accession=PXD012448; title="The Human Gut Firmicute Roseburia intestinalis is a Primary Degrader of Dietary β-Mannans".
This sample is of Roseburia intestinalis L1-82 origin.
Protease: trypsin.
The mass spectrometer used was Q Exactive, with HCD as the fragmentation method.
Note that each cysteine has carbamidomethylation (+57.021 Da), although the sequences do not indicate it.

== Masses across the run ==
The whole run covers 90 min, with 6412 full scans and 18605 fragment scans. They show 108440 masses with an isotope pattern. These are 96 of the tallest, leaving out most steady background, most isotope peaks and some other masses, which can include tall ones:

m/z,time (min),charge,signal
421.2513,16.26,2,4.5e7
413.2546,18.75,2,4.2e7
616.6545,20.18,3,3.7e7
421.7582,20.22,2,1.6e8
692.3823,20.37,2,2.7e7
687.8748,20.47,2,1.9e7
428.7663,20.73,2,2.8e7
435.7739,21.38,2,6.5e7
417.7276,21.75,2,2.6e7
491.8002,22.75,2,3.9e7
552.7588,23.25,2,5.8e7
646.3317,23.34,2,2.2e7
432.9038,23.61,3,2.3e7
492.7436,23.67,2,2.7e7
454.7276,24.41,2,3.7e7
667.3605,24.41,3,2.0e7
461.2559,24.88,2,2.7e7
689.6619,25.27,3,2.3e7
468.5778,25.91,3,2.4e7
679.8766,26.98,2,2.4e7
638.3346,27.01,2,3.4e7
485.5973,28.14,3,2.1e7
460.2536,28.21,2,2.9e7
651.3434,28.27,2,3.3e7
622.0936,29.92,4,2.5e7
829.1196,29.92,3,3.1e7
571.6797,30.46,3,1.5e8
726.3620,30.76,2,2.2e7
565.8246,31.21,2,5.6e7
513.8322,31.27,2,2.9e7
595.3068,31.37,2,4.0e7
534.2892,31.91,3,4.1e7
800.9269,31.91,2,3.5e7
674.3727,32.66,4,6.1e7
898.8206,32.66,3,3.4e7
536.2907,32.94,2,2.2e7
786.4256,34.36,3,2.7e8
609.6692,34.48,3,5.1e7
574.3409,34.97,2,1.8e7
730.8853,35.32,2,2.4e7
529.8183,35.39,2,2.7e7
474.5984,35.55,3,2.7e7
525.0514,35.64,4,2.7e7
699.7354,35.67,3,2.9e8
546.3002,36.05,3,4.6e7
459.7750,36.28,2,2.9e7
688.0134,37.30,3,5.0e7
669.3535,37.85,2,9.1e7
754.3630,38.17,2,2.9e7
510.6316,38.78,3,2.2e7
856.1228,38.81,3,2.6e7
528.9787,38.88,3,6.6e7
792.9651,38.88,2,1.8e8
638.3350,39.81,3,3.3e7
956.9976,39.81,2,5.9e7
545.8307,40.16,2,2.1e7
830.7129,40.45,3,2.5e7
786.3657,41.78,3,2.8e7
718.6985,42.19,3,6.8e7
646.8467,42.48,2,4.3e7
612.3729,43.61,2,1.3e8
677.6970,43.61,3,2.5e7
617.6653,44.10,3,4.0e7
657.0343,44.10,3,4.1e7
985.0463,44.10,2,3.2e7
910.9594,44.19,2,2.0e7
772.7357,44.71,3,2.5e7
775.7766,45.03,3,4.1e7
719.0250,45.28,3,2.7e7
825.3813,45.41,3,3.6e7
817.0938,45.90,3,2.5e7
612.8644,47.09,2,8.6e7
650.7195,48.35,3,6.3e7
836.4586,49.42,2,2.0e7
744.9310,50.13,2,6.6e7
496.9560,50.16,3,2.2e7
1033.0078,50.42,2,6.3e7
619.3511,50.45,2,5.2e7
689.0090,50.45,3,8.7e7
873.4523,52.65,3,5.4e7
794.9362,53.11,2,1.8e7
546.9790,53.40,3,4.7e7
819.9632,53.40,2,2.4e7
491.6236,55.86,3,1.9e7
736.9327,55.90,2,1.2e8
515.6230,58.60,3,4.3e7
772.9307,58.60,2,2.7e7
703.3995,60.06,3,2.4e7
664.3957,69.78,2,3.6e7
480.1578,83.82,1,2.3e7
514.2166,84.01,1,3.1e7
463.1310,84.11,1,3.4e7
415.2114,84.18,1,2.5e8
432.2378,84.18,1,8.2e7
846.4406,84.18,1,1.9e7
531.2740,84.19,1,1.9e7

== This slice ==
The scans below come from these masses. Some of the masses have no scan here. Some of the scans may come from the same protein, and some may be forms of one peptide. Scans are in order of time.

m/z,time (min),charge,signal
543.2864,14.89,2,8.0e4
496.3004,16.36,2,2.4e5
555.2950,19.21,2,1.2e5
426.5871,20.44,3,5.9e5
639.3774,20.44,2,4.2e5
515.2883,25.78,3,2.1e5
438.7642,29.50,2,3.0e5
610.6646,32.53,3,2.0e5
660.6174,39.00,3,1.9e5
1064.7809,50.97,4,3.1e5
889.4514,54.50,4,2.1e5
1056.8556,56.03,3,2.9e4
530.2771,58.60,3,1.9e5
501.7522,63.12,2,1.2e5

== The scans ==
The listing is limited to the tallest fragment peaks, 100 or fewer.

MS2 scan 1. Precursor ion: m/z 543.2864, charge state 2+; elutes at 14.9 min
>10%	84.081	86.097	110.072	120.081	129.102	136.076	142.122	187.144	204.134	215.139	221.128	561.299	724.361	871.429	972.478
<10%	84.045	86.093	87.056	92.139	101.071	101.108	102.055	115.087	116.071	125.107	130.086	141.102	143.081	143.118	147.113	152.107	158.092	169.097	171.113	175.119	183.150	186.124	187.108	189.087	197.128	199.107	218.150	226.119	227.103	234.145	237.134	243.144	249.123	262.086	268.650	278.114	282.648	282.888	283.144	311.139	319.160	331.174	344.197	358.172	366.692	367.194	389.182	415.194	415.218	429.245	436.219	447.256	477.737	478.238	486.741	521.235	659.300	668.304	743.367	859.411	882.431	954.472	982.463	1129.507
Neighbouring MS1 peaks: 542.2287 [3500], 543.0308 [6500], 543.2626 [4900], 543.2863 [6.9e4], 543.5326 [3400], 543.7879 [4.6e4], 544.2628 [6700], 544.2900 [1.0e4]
First choice: ITFYNKDGK, probability 99%
Protein: Uncharacterized protein (RIL182_02696, A0AAQ2UCI1)
Fragment matches:
m/z 84.081: imm K-NH3
m/z 86.097: imm L/I
m/z 87.056: imm N
m/z 101.108: imm K
m/z 120.081: imm F
m/z 129.102: y1-H2O
m/z 130.086: y1-NH3
m/z 136.076: imm Y
m/z 147.113: y1
m/z 186.124: y2-H2O
m/z 187.108: y2-NH3
m/z 187.144: a2
m/z 197.128: b2-H2O
m/z 204.134: y2
m/z 215.139: b2
m/z 221.128: internal-TF-CO
m/z 243.144: internal-NK
m/z 249.123: internal-TF
m/z 278.114: internal-YN
m/z 283.144: internal-FY-CO
m/z 311.139: internal-FY
m/z 319.160: y3
m/z 344.197: b3-H2O
m/z 358.172: internal-NKD
m/z 415.194: internal-NKDG
m/z 429.245: y4-H2O
m/z 436.219: y7(2+)
m/z 447.256: y4
m/z 477.737: y8-H2O(2+)
m/z 478.238: y8-H2O(2+) iso1
m/z 486.741: y8(2+)
m/z 521.235: internal-YNKD
m/z 561.299: y5
m/z 724.361: y6
m/z 871.429: y7
m/z 882.431: b7
m/z 954.472: y8-H2O
m/z 972.478: y8

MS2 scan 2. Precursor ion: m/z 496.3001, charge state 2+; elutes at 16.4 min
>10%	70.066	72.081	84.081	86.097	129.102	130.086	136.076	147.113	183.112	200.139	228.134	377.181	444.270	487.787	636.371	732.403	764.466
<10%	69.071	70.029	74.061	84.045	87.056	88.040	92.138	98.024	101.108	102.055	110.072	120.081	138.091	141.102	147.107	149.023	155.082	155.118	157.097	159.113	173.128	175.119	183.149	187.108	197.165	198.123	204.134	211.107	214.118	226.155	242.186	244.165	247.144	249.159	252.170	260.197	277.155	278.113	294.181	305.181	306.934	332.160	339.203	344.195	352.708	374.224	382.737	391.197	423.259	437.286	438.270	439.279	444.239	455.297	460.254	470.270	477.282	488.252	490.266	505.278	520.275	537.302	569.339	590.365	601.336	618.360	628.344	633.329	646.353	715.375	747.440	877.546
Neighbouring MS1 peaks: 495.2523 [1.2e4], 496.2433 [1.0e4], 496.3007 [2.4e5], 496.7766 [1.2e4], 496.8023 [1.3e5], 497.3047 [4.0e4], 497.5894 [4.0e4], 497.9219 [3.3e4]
First choice: NLKVNYIK, probability 99%
Protein: Uncharacterized protein (RIL182_02696, A0AAQ2UCI1)
Fragment matches:
m/z 72.081: imm V
m/z 84.081: imm K-NH3
m/z 86.097: imm L/I
m/z 87.056: a1
m/z 101.108: imm K
m/z 129.102: y1-H2O
m/z 130.086: y1-NH3
m/z 136.076: imm Y
m/z 147.113: y1
m/z 200.139: a2
m/z 211.107: b2-NH3
m/z 214.118: internal-VN
m/z 228.134: b2
m/z 242.186: y2-H2O
m/z 249.159: internal-YI-CO
m/z 260.197: y2
m/z 277.155: internal-YI
m/z 278.113: internal-NY
m/z 339.203: b3-NH3
m/z 374.224: y6-NH3(2+)
m/z 377.181: internal-VNY
m/z 382.737: y6(2+)
m/z 391.197: internal-NYI
m/z 423.259: y3
m/z 437.286: b4-H2O
m/z 438.270: b4-NH3
m/z 439.279: y7(2+)
m/z 455.297: b4
m/z 487.787: precursor-NH3(2+)
m/z 490.266: internal-VNYI
m/z 505.278: internal-KVNY
m/z 520.275: y4-NH3
m/z 537.302: y4
m/z 569.339: b5
m/z 636.371: y5
m/z 715.375: b6-NH3
m/z 732.403: b6
m/z 747.440: y6-NH3
m/z 764.466: y6
m/z 877.546: y7

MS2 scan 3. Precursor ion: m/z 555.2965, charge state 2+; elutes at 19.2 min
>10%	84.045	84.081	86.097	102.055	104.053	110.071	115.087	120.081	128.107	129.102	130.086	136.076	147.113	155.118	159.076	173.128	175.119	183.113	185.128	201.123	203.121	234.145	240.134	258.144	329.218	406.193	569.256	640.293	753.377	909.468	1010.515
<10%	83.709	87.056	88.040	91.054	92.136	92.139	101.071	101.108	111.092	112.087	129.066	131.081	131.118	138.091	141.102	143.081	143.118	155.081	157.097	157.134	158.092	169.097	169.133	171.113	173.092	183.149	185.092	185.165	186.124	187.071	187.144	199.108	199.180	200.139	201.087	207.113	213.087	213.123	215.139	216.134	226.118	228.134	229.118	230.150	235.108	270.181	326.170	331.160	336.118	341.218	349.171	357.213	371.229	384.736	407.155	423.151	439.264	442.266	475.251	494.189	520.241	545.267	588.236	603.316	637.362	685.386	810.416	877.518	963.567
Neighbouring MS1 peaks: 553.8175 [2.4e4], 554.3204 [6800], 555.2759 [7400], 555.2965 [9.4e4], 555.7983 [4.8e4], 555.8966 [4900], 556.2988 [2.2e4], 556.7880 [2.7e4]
First choice: VTGVIAYGDSK, probability 99%
Protein: Uncharacterized protein (RIL182_02696, A0AAQ2UCI1)
Fragment matches:
m/z 84.081: imm K-NH3
m/z 86.097: imm L/I
m/z 88.040: imm D
m/z 101.108: imm K
m/z 129.102: y1-H2O
m/z 130.086: y1-NH3
m/z 131.081: internal-TG-CO
m/z 136.076: imm Y
m/z 147.113: y1
m/z 157.097: internal-GV
m/z 157.134: internal-IA-CO
m/z 159.076: internal-TG
m/z 173.128: a2
m/z 183.113: b2-H2O
m/z 185.128: internal-IA
m/z 201.123: b2
m/z 207.113: internal-AY-CO
m/z 216.134: y2-H2O
m/z 230.150: a3
m/z 234.145: y2
m/z 235.108: internal-AY
m/z 240.134: b3-H2O
m/z 258.144: b3
m/z 270.181: internal-GVI
m/z 329.218: a4
m/z 331.160: y3-H2O
m/z 336.118: internal-YGD
m/z 341.218: internal-GVIA
m/z 349.171: y3
m/z 357.213: b4
m/z 371.229: internal-TGVI
m/z 406.193: y4
m/z 407.155: internal-AYGD
m/z 423.151: internal-YGDS
m/z 569.256: y5
m/z 640.293: y6
m/z 753.377: y7
m/z 909.468: y9
m/z 1010.515: y10

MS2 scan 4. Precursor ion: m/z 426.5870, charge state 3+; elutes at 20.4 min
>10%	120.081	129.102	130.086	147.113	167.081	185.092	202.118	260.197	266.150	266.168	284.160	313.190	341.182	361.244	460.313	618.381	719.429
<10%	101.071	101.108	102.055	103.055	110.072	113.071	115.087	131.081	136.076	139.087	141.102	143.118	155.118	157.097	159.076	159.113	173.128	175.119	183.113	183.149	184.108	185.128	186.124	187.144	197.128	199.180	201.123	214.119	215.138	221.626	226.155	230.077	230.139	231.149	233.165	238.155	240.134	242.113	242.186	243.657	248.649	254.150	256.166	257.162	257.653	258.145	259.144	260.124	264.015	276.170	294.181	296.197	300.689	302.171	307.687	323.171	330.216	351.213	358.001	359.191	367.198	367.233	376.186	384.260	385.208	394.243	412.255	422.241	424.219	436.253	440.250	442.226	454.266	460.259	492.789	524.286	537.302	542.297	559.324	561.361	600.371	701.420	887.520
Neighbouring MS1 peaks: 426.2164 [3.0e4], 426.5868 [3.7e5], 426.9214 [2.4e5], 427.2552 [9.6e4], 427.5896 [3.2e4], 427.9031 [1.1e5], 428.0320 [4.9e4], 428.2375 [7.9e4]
First choice: FKPSVTGTVTLK, probability 99%
Protein: Uncharacterized protein (RIL182_02696, A0AAQ2UCI1)
Fragment matches:
m/z 101.108: imm K
m/z 120.081: imm F
m/z 129.102: y1-H2O
m/z 130.086: y1-NH3
m/z 147.113: y1
m/z 221.626: b4-H2O(2+)
m/z 240.134: internal-VTG-H2O
m/z 242.113: internal-TGT-H2O
m/z 242.186: y2-H2O
m/z 258.145: internal-VTG
m/z 259.144: b2-NH3
m/z 260.124: internal-TGT
m/z 260.197: y2
m/z 266.150: internal-PSV-H2O
m/z 276.170: b2
m/z 284.160: internal-PSV
m/z 300.689: y6-H2O(2+)
m/z 302.171: internal-TVT
m/z 351.213: y7-H2O(2+)
m/z 359.191: internal-VTGT
m/z 361.244: y3
m/z 385.208: internal-PSVT
m/z 412.255: internal-KPSV
m/z 442.226: internal-PSVTG
m/z 460.259: b4
m/z 460.313: y4
m/z 492.789: y10-H2O(2+)
m/z 542.297: b5-NH3
m/z 559.324: b5
m/z 561.361: y5
m/z 600.371: y6-H2O
m/z 618.381: y6
m/z 701.420: y7-H2O
m/z 719.429: y7
m/z 887.520: y9-H2O

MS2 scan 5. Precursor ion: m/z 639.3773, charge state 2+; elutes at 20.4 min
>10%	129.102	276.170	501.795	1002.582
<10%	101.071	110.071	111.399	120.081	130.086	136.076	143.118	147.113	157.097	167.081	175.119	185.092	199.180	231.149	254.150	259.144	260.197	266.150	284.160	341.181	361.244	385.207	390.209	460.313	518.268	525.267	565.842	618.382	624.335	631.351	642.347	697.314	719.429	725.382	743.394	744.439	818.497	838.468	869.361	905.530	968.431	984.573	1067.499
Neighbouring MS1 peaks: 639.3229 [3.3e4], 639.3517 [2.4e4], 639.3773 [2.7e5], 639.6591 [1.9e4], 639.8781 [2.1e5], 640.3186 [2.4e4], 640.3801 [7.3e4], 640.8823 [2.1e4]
Same neutral mass as scan 4, at another charge and at about the same time. Shared peaks include scan 4's b2, y1, y2, y3, y4, y6 and y7.
First choice: FKPSVTGTVTLK, probability 99%
Protein: Uncharacterized protein (RIL182_02696, A0AAQ2UCI1)
Fragment matches:
m/z 120.081: imm F
m/z 129.102: y1-H2O
m/z 130.086: y1-NH3
m/z 147.113: y1
m/z 259.144: b2-NH3
m/z 260.197: y2
m/z 266.150: internal-PSV-H2O
m/z 276.170: b2
m/z 284.160: internal-PSV
m/z 361.244: y3
m/z 385.207: internal-PSVT
m/z 460.313: y4
m/z 501.795: y10(2+)
m/z 565.842: y11(2+)
m/z 618.382: y6
m/z 719.429: y7
m/z 818.497: y8
m/z 905.530: y9
m/z 984.573: y10-H2O
m/z 1002.582: y10

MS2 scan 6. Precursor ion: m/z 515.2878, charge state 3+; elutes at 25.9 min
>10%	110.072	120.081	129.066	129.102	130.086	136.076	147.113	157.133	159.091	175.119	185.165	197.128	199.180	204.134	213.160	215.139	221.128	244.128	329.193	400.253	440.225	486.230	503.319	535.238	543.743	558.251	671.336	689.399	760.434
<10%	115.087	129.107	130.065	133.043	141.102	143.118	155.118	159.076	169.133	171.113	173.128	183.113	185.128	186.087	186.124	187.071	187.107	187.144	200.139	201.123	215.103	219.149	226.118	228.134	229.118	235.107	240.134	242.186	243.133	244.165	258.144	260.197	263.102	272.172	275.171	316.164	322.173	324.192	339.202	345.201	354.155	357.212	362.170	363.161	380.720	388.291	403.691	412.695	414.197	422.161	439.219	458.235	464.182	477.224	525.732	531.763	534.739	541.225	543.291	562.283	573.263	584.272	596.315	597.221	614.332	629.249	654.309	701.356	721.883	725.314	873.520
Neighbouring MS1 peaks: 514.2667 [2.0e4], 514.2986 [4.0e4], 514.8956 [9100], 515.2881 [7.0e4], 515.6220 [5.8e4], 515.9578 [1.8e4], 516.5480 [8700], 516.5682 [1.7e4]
First choice: KEANDILAWDKLK, probability 99%
Protein: S1 RNA-binding domain-containing protein (GCK47_07720, A0A6L6XFC5)
Fragment matches:
m/z 129.102: y1-H2O
m/z 130.086: y1-NH3
m/z 147.113: y1
m/z 159.091: imm W
m/z 240.134: b2-H2O
m/z 242.186: y2-H2O
m/z 258.144: b2
m/z 260.197: y2
m/z 345.201: y5(2+)
m/z 380.720: y6(2+)
m/z 388.291: y3
m/z 503.319: y4
m/z 541.225: b5-NH3
m/z 558.251: b5
m/z 654.309: b6-NH3
m/z 671.336: b6
m/z 689.399: y5
m/z 760.434: y6
m/z 873.520: y7

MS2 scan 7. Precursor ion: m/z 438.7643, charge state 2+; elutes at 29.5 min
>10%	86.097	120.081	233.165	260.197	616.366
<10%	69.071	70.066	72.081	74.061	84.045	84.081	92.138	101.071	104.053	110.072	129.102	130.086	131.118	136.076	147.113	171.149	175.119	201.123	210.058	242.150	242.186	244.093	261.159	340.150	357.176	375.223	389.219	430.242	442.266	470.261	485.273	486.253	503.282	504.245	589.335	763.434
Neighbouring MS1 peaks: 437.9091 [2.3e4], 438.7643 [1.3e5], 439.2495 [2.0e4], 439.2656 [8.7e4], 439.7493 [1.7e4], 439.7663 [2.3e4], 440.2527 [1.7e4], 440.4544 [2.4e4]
First choice: LQDFLLK, probability 50%; alternatively LQDFLIK, probability 50%
The sequence fits with Ile and with Leu.
Protein: Uncharacterized protein (ROSINTL182_06436, C7G959)
Fragment matches for the first candidate:
m/z 84.045: imm Q-NH3
m/z 84.081: imm K-NH3
m/z 86.097: imm L/I
m/z 101.071: imm Q
m/z 120.081: imm F
m/z 129.102: y1-H2O
m/z 130.086: y1-NH3
m/z 147.113: y1
m/z 233.165: internal-FL-CO
m/z 242.150: b2
m/z 242.186: y2-H2O
m/z 244.093: internal-QD
m/z 260.197: y2
m/z 261.159: internal-FL
m/z 340.150: b3-NH3
m/z 357.176: b3
m/z 504.245: b4
m/z 763.434: y6

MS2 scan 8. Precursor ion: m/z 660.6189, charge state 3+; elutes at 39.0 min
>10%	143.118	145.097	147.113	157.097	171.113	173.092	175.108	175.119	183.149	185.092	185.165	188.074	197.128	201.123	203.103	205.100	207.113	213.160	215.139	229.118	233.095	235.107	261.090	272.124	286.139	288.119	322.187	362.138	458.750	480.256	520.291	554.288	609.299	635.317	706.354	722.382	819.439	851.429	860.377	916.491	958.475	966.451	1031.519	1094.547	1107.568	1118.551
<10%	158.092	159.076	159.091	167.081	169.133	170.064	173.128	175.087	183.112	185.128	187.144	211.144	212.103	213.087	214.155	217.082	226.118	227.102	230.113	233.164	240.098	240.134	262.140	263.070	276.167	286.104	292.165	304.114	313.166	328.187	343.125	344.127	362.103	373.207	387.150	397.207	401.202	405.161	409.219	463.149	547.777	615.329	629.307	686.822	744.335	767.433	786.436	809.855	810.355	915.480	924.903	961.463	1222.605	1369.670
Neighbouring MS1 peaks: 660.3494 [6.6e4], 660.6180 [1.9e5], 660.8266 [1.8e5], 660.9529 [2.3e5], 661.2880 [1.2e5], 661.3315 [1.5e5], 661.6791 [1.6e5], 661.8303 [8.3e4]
First choice: METMDDYKDELEASFR, probability 99%
Protein: S1 RNA-binding domain-containing protein (GCK47_07720, A0A6L6XFC5)
Fragment matches:
m/z 158.092: y1-NH3
m/z 175.119: y1
m/z 233.095: a2
m/z 261.090: b2
m/z 288.119: internal-EAS
m/z 322.187: y2
m/z 344.127: b3-H2O
m/z 362.103: internal-MDD
m/z 362.138: b3
m/z 401.202: internal-LEAS
m/z 409.219: y3
m/z 463.149: internal-TMDD
m/z 480.256: y4
m/z 547.777: y9(2+)
m/z 609.299: y5
m/z 629.307: y10(2+)
m/z 686.822: y11(2+)
m/z 722.382: y6
m/z 744.335: y12(2+)
m/z 809.855: y13(2+)
m/z 810.355: y13(2+) iso1
m/z 851.429: y7
m/z 860.377: y14(2+)
m/z 924.903: y15(2+)
m/z 966.451: y8
m/z 1094.547: y9

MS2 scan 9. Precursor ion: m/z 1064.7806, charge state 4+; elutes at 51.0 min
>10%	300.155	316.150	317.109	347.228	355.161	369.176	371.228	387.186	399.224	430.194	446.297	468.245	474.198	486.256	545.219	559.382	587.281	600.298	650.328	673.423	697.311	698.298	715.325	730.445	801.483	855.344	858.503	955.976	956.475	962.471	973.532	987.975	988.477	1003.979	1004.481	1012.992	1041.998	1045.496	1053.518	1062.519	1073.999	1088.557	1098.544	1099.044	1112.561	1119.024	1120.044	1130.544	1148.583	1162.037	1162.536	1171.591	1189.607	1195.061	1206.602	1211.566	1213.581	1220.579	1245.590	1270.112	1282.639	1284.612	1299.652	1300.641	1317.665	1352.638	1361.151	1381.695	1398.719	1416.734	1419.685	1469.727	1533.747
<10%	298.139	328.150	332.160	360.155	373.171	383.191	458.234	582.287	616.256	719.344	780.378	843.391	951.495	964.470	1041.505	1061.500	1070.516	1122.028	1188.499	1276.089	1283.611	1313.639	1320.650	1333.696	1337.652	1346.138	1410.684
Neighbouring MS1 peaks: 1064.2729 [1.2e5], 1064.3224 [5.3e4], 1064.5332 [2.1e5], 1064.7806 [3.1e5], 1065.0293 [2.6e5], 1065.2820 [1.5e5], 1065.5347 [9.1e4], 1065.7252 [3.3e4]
First choice: VADLSNDPDFNVM[Oxidation]EQVHKGDVIEATVVQTDDGAGNIVLSK, probability 90%
Protein: S1 RNA-binding domain-containing protein (GCK47_07720, A0A6L6XFC5)
Fragment matches:
m/z 298.139: internal-DLS-H2O
m/z 300.155: internal-ADL
m/z 316.150: internal-DLS
m/z 317.109: internal-SND
m/z 347.228: y3
m/z 360.155: internal-PDF
m/z 371.228: a4
m/z 387.186: internal-ADLS
m/z 399.224: b4
m/z 430.194: internal-DLSN
m/z 446.297: y4
m/z 468.245: b5-H2O
m/z 474.198: internal-PDFN
m/z 486.256: b5
m/z 559.382: y5
m/z 582.287: b6-H2O
m/z 600.298: b6
m/z 650.328: y13-H2O(2+)
m/z 673.423: y6
m/z 697.311: b7-H2O
m/z 698.298: b7-NH3
m/z 715.325: b7
m/z 730.445: y7
m/z 801.483: y8
m/z 858.503: y9
m/z 973.532: y10
m/z 1088.557: y11
m/z 1171.591: y12-H2O
m/z 1189.607: y12
m/z 1211.566: b22-H2O(2+)
m/z 1220.579: b22(2+)
m/z 1276.089: b23-H2O(2+)
m/z 1299.652: y13-H2O
m/z 1300.641: y13-NH3
m/z 1317.665: y13
m/z 1398.719: y14-H2O
m/z 1416.734: y14

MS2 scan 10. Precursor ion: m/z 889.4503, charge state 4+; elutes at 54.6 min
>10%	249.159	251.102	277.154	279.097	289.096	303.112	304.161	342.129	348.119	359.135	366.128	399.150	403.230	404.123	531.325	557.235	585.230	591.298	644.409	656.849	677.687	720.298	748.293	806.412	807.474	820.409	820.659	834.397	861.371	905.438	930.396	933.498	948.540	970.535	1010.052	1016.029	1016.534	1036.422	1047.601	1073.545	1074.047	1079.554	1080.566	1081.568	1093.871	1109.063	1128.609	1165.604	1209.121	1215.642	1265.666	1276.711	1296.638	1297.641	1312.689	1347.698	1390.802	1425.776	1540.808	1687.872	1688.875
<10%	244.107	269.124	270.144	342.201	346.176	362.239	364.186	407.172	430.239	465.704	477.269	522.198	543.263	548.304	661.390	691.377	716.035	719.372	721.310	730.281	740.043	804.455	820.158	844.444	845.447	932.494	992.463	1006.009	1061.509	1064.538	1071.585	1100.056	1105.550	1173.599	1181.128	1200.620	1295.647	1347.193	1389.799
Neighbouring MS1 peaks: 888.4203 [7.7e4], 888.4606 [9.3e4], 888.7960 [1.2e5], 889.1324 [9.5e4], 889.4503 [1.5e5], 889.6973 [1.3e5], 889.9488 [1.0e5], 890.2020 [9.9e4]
First choice: LYPEDGWYISLAN[Deamidated]GGTKFDLPSGTYYIKVER via the M+1 peak, probability 90%
Protein: Uncharacterized protein (RIL182_02696, A0AAQ2UCI1)
Fragment matches:
m/z 244.107: internal-GW
m/z 249.159: a2
m/z 277.154: b2
m/z 304.161: y2
m/z 342.129: internal-PED
m/z 346.176: internal-YIS-H2O
m/z 359.135: internal-DGW
m/z 364.186: internal-YIS
m/z 399.150: internal-PEDG
m/z 403.230: y3
m/z 407.172: internal-GWY
m/z 477.269: internal-YISL
m/z 522.198: internal-DGWY
m/z 531.325: y4
m/z 585.230: internal-PEDGW
m/z 644.409: y5
m/z 656.849: y11(2+)
m/z 677.687: y18(3+)
m/z 716.035: y19(3+)
m/z 748.293: internal-PEDGWY
m/z 806.412: y22(3+)
m/z 807.474: y6
m/z 820.158: y29(4+)
m/z 820.409: y29(4+) iso1
m/z 820.659: y29(4+) iso2
m/z 844.444: y14(2+)
m/z 861.371: b7
m/z 970.535: y7
m/z 1016.029: y18(2+)
m/z 1016.534: y18(2+) iso1
m/z 1064.538: y19-H2O(2+)
m/z 1071.585: y8
m/z 1073.545: y19(2+)
m/z 1074.047: y19(2+) iso1
m/z 1100.056: y20-H2O(2+)
m/z 1109.063: y20(2+)
m/z 1128.609: y9
m/z 1165.604: y21(2+)
m/z 1200.620: y22-NH3(2+)
m/z 1209.121: y22(2+)
m/z 1215.642: y10
m/z 1265.666: y23(2+)
m/z 1312.689: y11
m/z 1347.193: y24(2+)
m/z 1347.698: y24(2+) iso1
m/z 1425.776: y12
m/z 1540.808: y13
m/z 1687.872: y14
m/z 1688.875: y14 iso1

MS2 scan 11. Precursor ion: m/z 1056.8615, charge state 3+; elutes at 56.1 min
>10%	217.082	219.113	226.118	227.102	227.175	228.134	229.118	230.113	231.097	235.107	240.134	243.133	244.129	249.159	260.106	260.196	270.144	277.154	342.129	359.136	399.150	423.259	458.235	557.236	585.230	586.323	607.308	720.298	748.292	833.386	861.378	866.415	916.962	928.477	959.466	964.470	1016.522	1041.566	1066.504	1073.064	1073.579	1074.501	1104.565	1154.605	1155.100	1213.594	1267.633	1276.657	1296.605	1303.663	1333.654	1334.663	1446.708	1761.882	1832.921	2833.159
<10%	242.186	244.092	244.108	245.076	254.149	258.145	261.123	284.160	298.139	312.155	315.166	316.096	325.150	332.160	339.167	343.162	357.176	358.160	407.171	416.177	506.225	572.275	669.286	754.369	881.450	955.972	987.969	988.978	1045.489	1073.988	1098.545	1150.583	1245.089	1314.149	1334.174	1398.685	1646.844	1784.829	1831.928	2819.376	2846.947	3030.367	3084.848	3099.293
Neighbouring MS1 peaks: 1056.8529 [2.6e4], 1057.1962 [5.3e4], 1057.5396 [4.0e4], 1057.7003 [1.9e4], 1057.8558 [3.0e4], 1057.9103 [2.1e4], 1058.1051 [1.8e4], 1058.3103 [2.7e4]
First choice: LYPEDGWYISLANGGTKFDLPSGTYYIK, probability 90%
Protein: Uncharacterized protein (RIL182_02696, A0AAQ2UCI1)
Fragment matches:
m/z 242.186: y2-H2O
m/z 249.159: a2
m/z 260.196: y2
m/z 277.154: b2
m/z 342.129: internal-PED
m/z 343.162: internal-PSGT
m/z 359.136: internal-DGW
m/z 399.150: internal-PEDG
m/z 407.171: internal-GWY
m/z 423.259: y3
m/z 506.225: internal-PSGTY
m/z 585.230: internal-PEDGW
m/z 586.323: y4
m/z 669.286: internal-PSGTYY
m/z 748.292: internal-PEDGWY
m/z 833.386: a7
m/z 861.378: b7
m/z 928.477: y8
m/z 1016.522: y19(2+)
m/z 1041.566: y9
m/z 1073.064: y20(2+)
m/z 1154.605: y21(2+)
m/z 1155.100: y21(2+) iso1
m/z 1267.633: y23-NH3(2+)
m/z 1303.663: y11
m/z 1333.654: y24(2+)
m/z 1446.708: y26(2+)
m/z 1646.844: y15
m/z 1831.928: y17
m/z 1832.921: y17 iso1

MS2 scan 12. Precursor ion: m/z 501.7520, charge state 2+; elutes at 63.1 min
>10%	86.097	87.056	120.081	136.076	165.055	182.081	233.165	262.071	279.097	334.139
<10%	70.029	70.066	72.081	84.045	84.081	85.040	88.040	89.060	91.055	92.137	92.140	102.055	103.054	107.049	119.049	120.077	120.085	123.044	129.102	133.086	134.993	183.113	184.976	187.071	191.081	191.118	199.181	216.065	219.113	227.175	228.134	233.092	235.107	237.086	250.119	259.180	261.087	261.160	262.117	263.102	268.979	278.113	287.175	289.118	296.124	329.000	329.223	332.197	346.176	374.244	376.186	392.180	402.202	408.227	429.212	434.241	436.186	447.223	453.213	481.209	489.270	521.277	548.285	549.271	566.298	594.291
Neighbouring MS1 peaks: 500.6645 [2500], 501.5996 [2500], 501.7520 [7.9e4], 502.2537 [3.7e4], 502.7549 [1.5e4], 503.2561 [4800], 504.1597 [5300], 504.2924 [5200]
First choice: FADFLLNY, probability 99%
Protein: Extracellular solute-binding protein (RIL182_00560, C7GG28)
Fragment matches:
m/z 86.097: imm L/I
m/z 87.056: imm N
m/z 88.040: imm D
m/z 120.081: imm F
m/z 136.076: imm Y
m/z 182.081: y1
m/z 187.071: internal-AD
m/z 191.118: a2
m/z 199.181: internal-LL-CO
m/z 219.113: b2
m/z 227.175: internal-LL
m/z 228.134: internal-LN
m/z 233.165: internal-FL-CO
m/z 235.107: internal-DF-CO
m/z 261.160: internal-FL
m/z 263.102: internal-DF
m/z 278.113: y2-H2O
m/z 279.097: y2-NH3
m/z 296.124: y2
m/z 334.139: b3
m/z 374.244: internal-FLL
m/z 376.186: internal-DFL
m/z 392.180: y3-NH3
m/z 447.223: internal-ADFL
m/z 453.213: a4
m/z 481.209: b4
m/z 489.270: internal-DFLL
m/z 566.298: a5
m/z 594.291: b5

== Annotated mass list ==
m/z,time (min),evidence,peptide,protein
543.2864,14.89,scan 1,ITFYNKDGK,Uncharacterized protein (A0AAQ2UCI1)
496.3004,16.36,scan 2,NLKVNYIK,Uncharacterized protein (A0AAQ2UCI1)
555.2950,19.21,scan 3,VTGVIAYGDSK,Uncharacterized protein (A0AAQ2UCI1)
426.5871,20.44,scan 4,FKPSVTGTVTLK,Uncharacterized protein (A0AAQ2UCI1)
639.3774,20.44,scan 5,FKPSVTGTVTLK,Uncharacterized protein (A0AAQ2UCI1)
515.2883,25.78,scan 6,KEANDILAWDKLK,S1 RNA-binding domain-containing protein (A0A6L6XFC5)
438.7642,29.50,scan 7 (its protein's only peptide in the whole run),LQDFLLK (I or L uncertain),Uncharacterized protein (C7G959) (rests on one peptide)
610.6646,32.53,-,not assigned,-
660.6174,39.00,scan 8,METMDDYKDELEASFR,S1 RNA-binding domain-containing protein (A0A6L6XFC5)
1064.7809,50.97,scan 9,VADLSNDPDFNVM[Oxidation]EQVHKGDVIEATVVQTDDGAGNIVLSK,S1 RNA-binding domain-containing protein (A0A6L6XFC5)
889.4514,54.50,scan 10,LYPEDGWYISLAN[Deamidated]GGTKFDLPSGTYYIKVER via the M+1 peak,Uncharacterized protein (A0AAQ2UCI1)
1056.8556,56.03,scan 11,LYPEDGWYISLANGGTKFDLPSGTYYIK,Uncharacterized protein (A0AAQ2UCI1)
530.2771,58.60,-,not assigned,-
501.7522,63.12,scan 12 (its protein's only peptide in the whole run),FADFLLNY,Extracellular solute-binding protein (C7GG28) (rests on one peptide)

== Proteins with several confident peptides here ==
- Scans 1, 2, 3, 4, 5, 10 and 11: 6 peptides of Uncharacterized protein (RIL182_02696, A0AAQ2UCI1). These scans cover residues 60-79, 172-182, 215-223 and 243-273 of its 289 residues.
- Scans 6, 8 and 9: 3 peptides of S1 RNA-binding domain-containing protein (GCK47_07720, A0A6L6XFC5). These scans cover residues 1-16 and 50-102 of its 303 residues.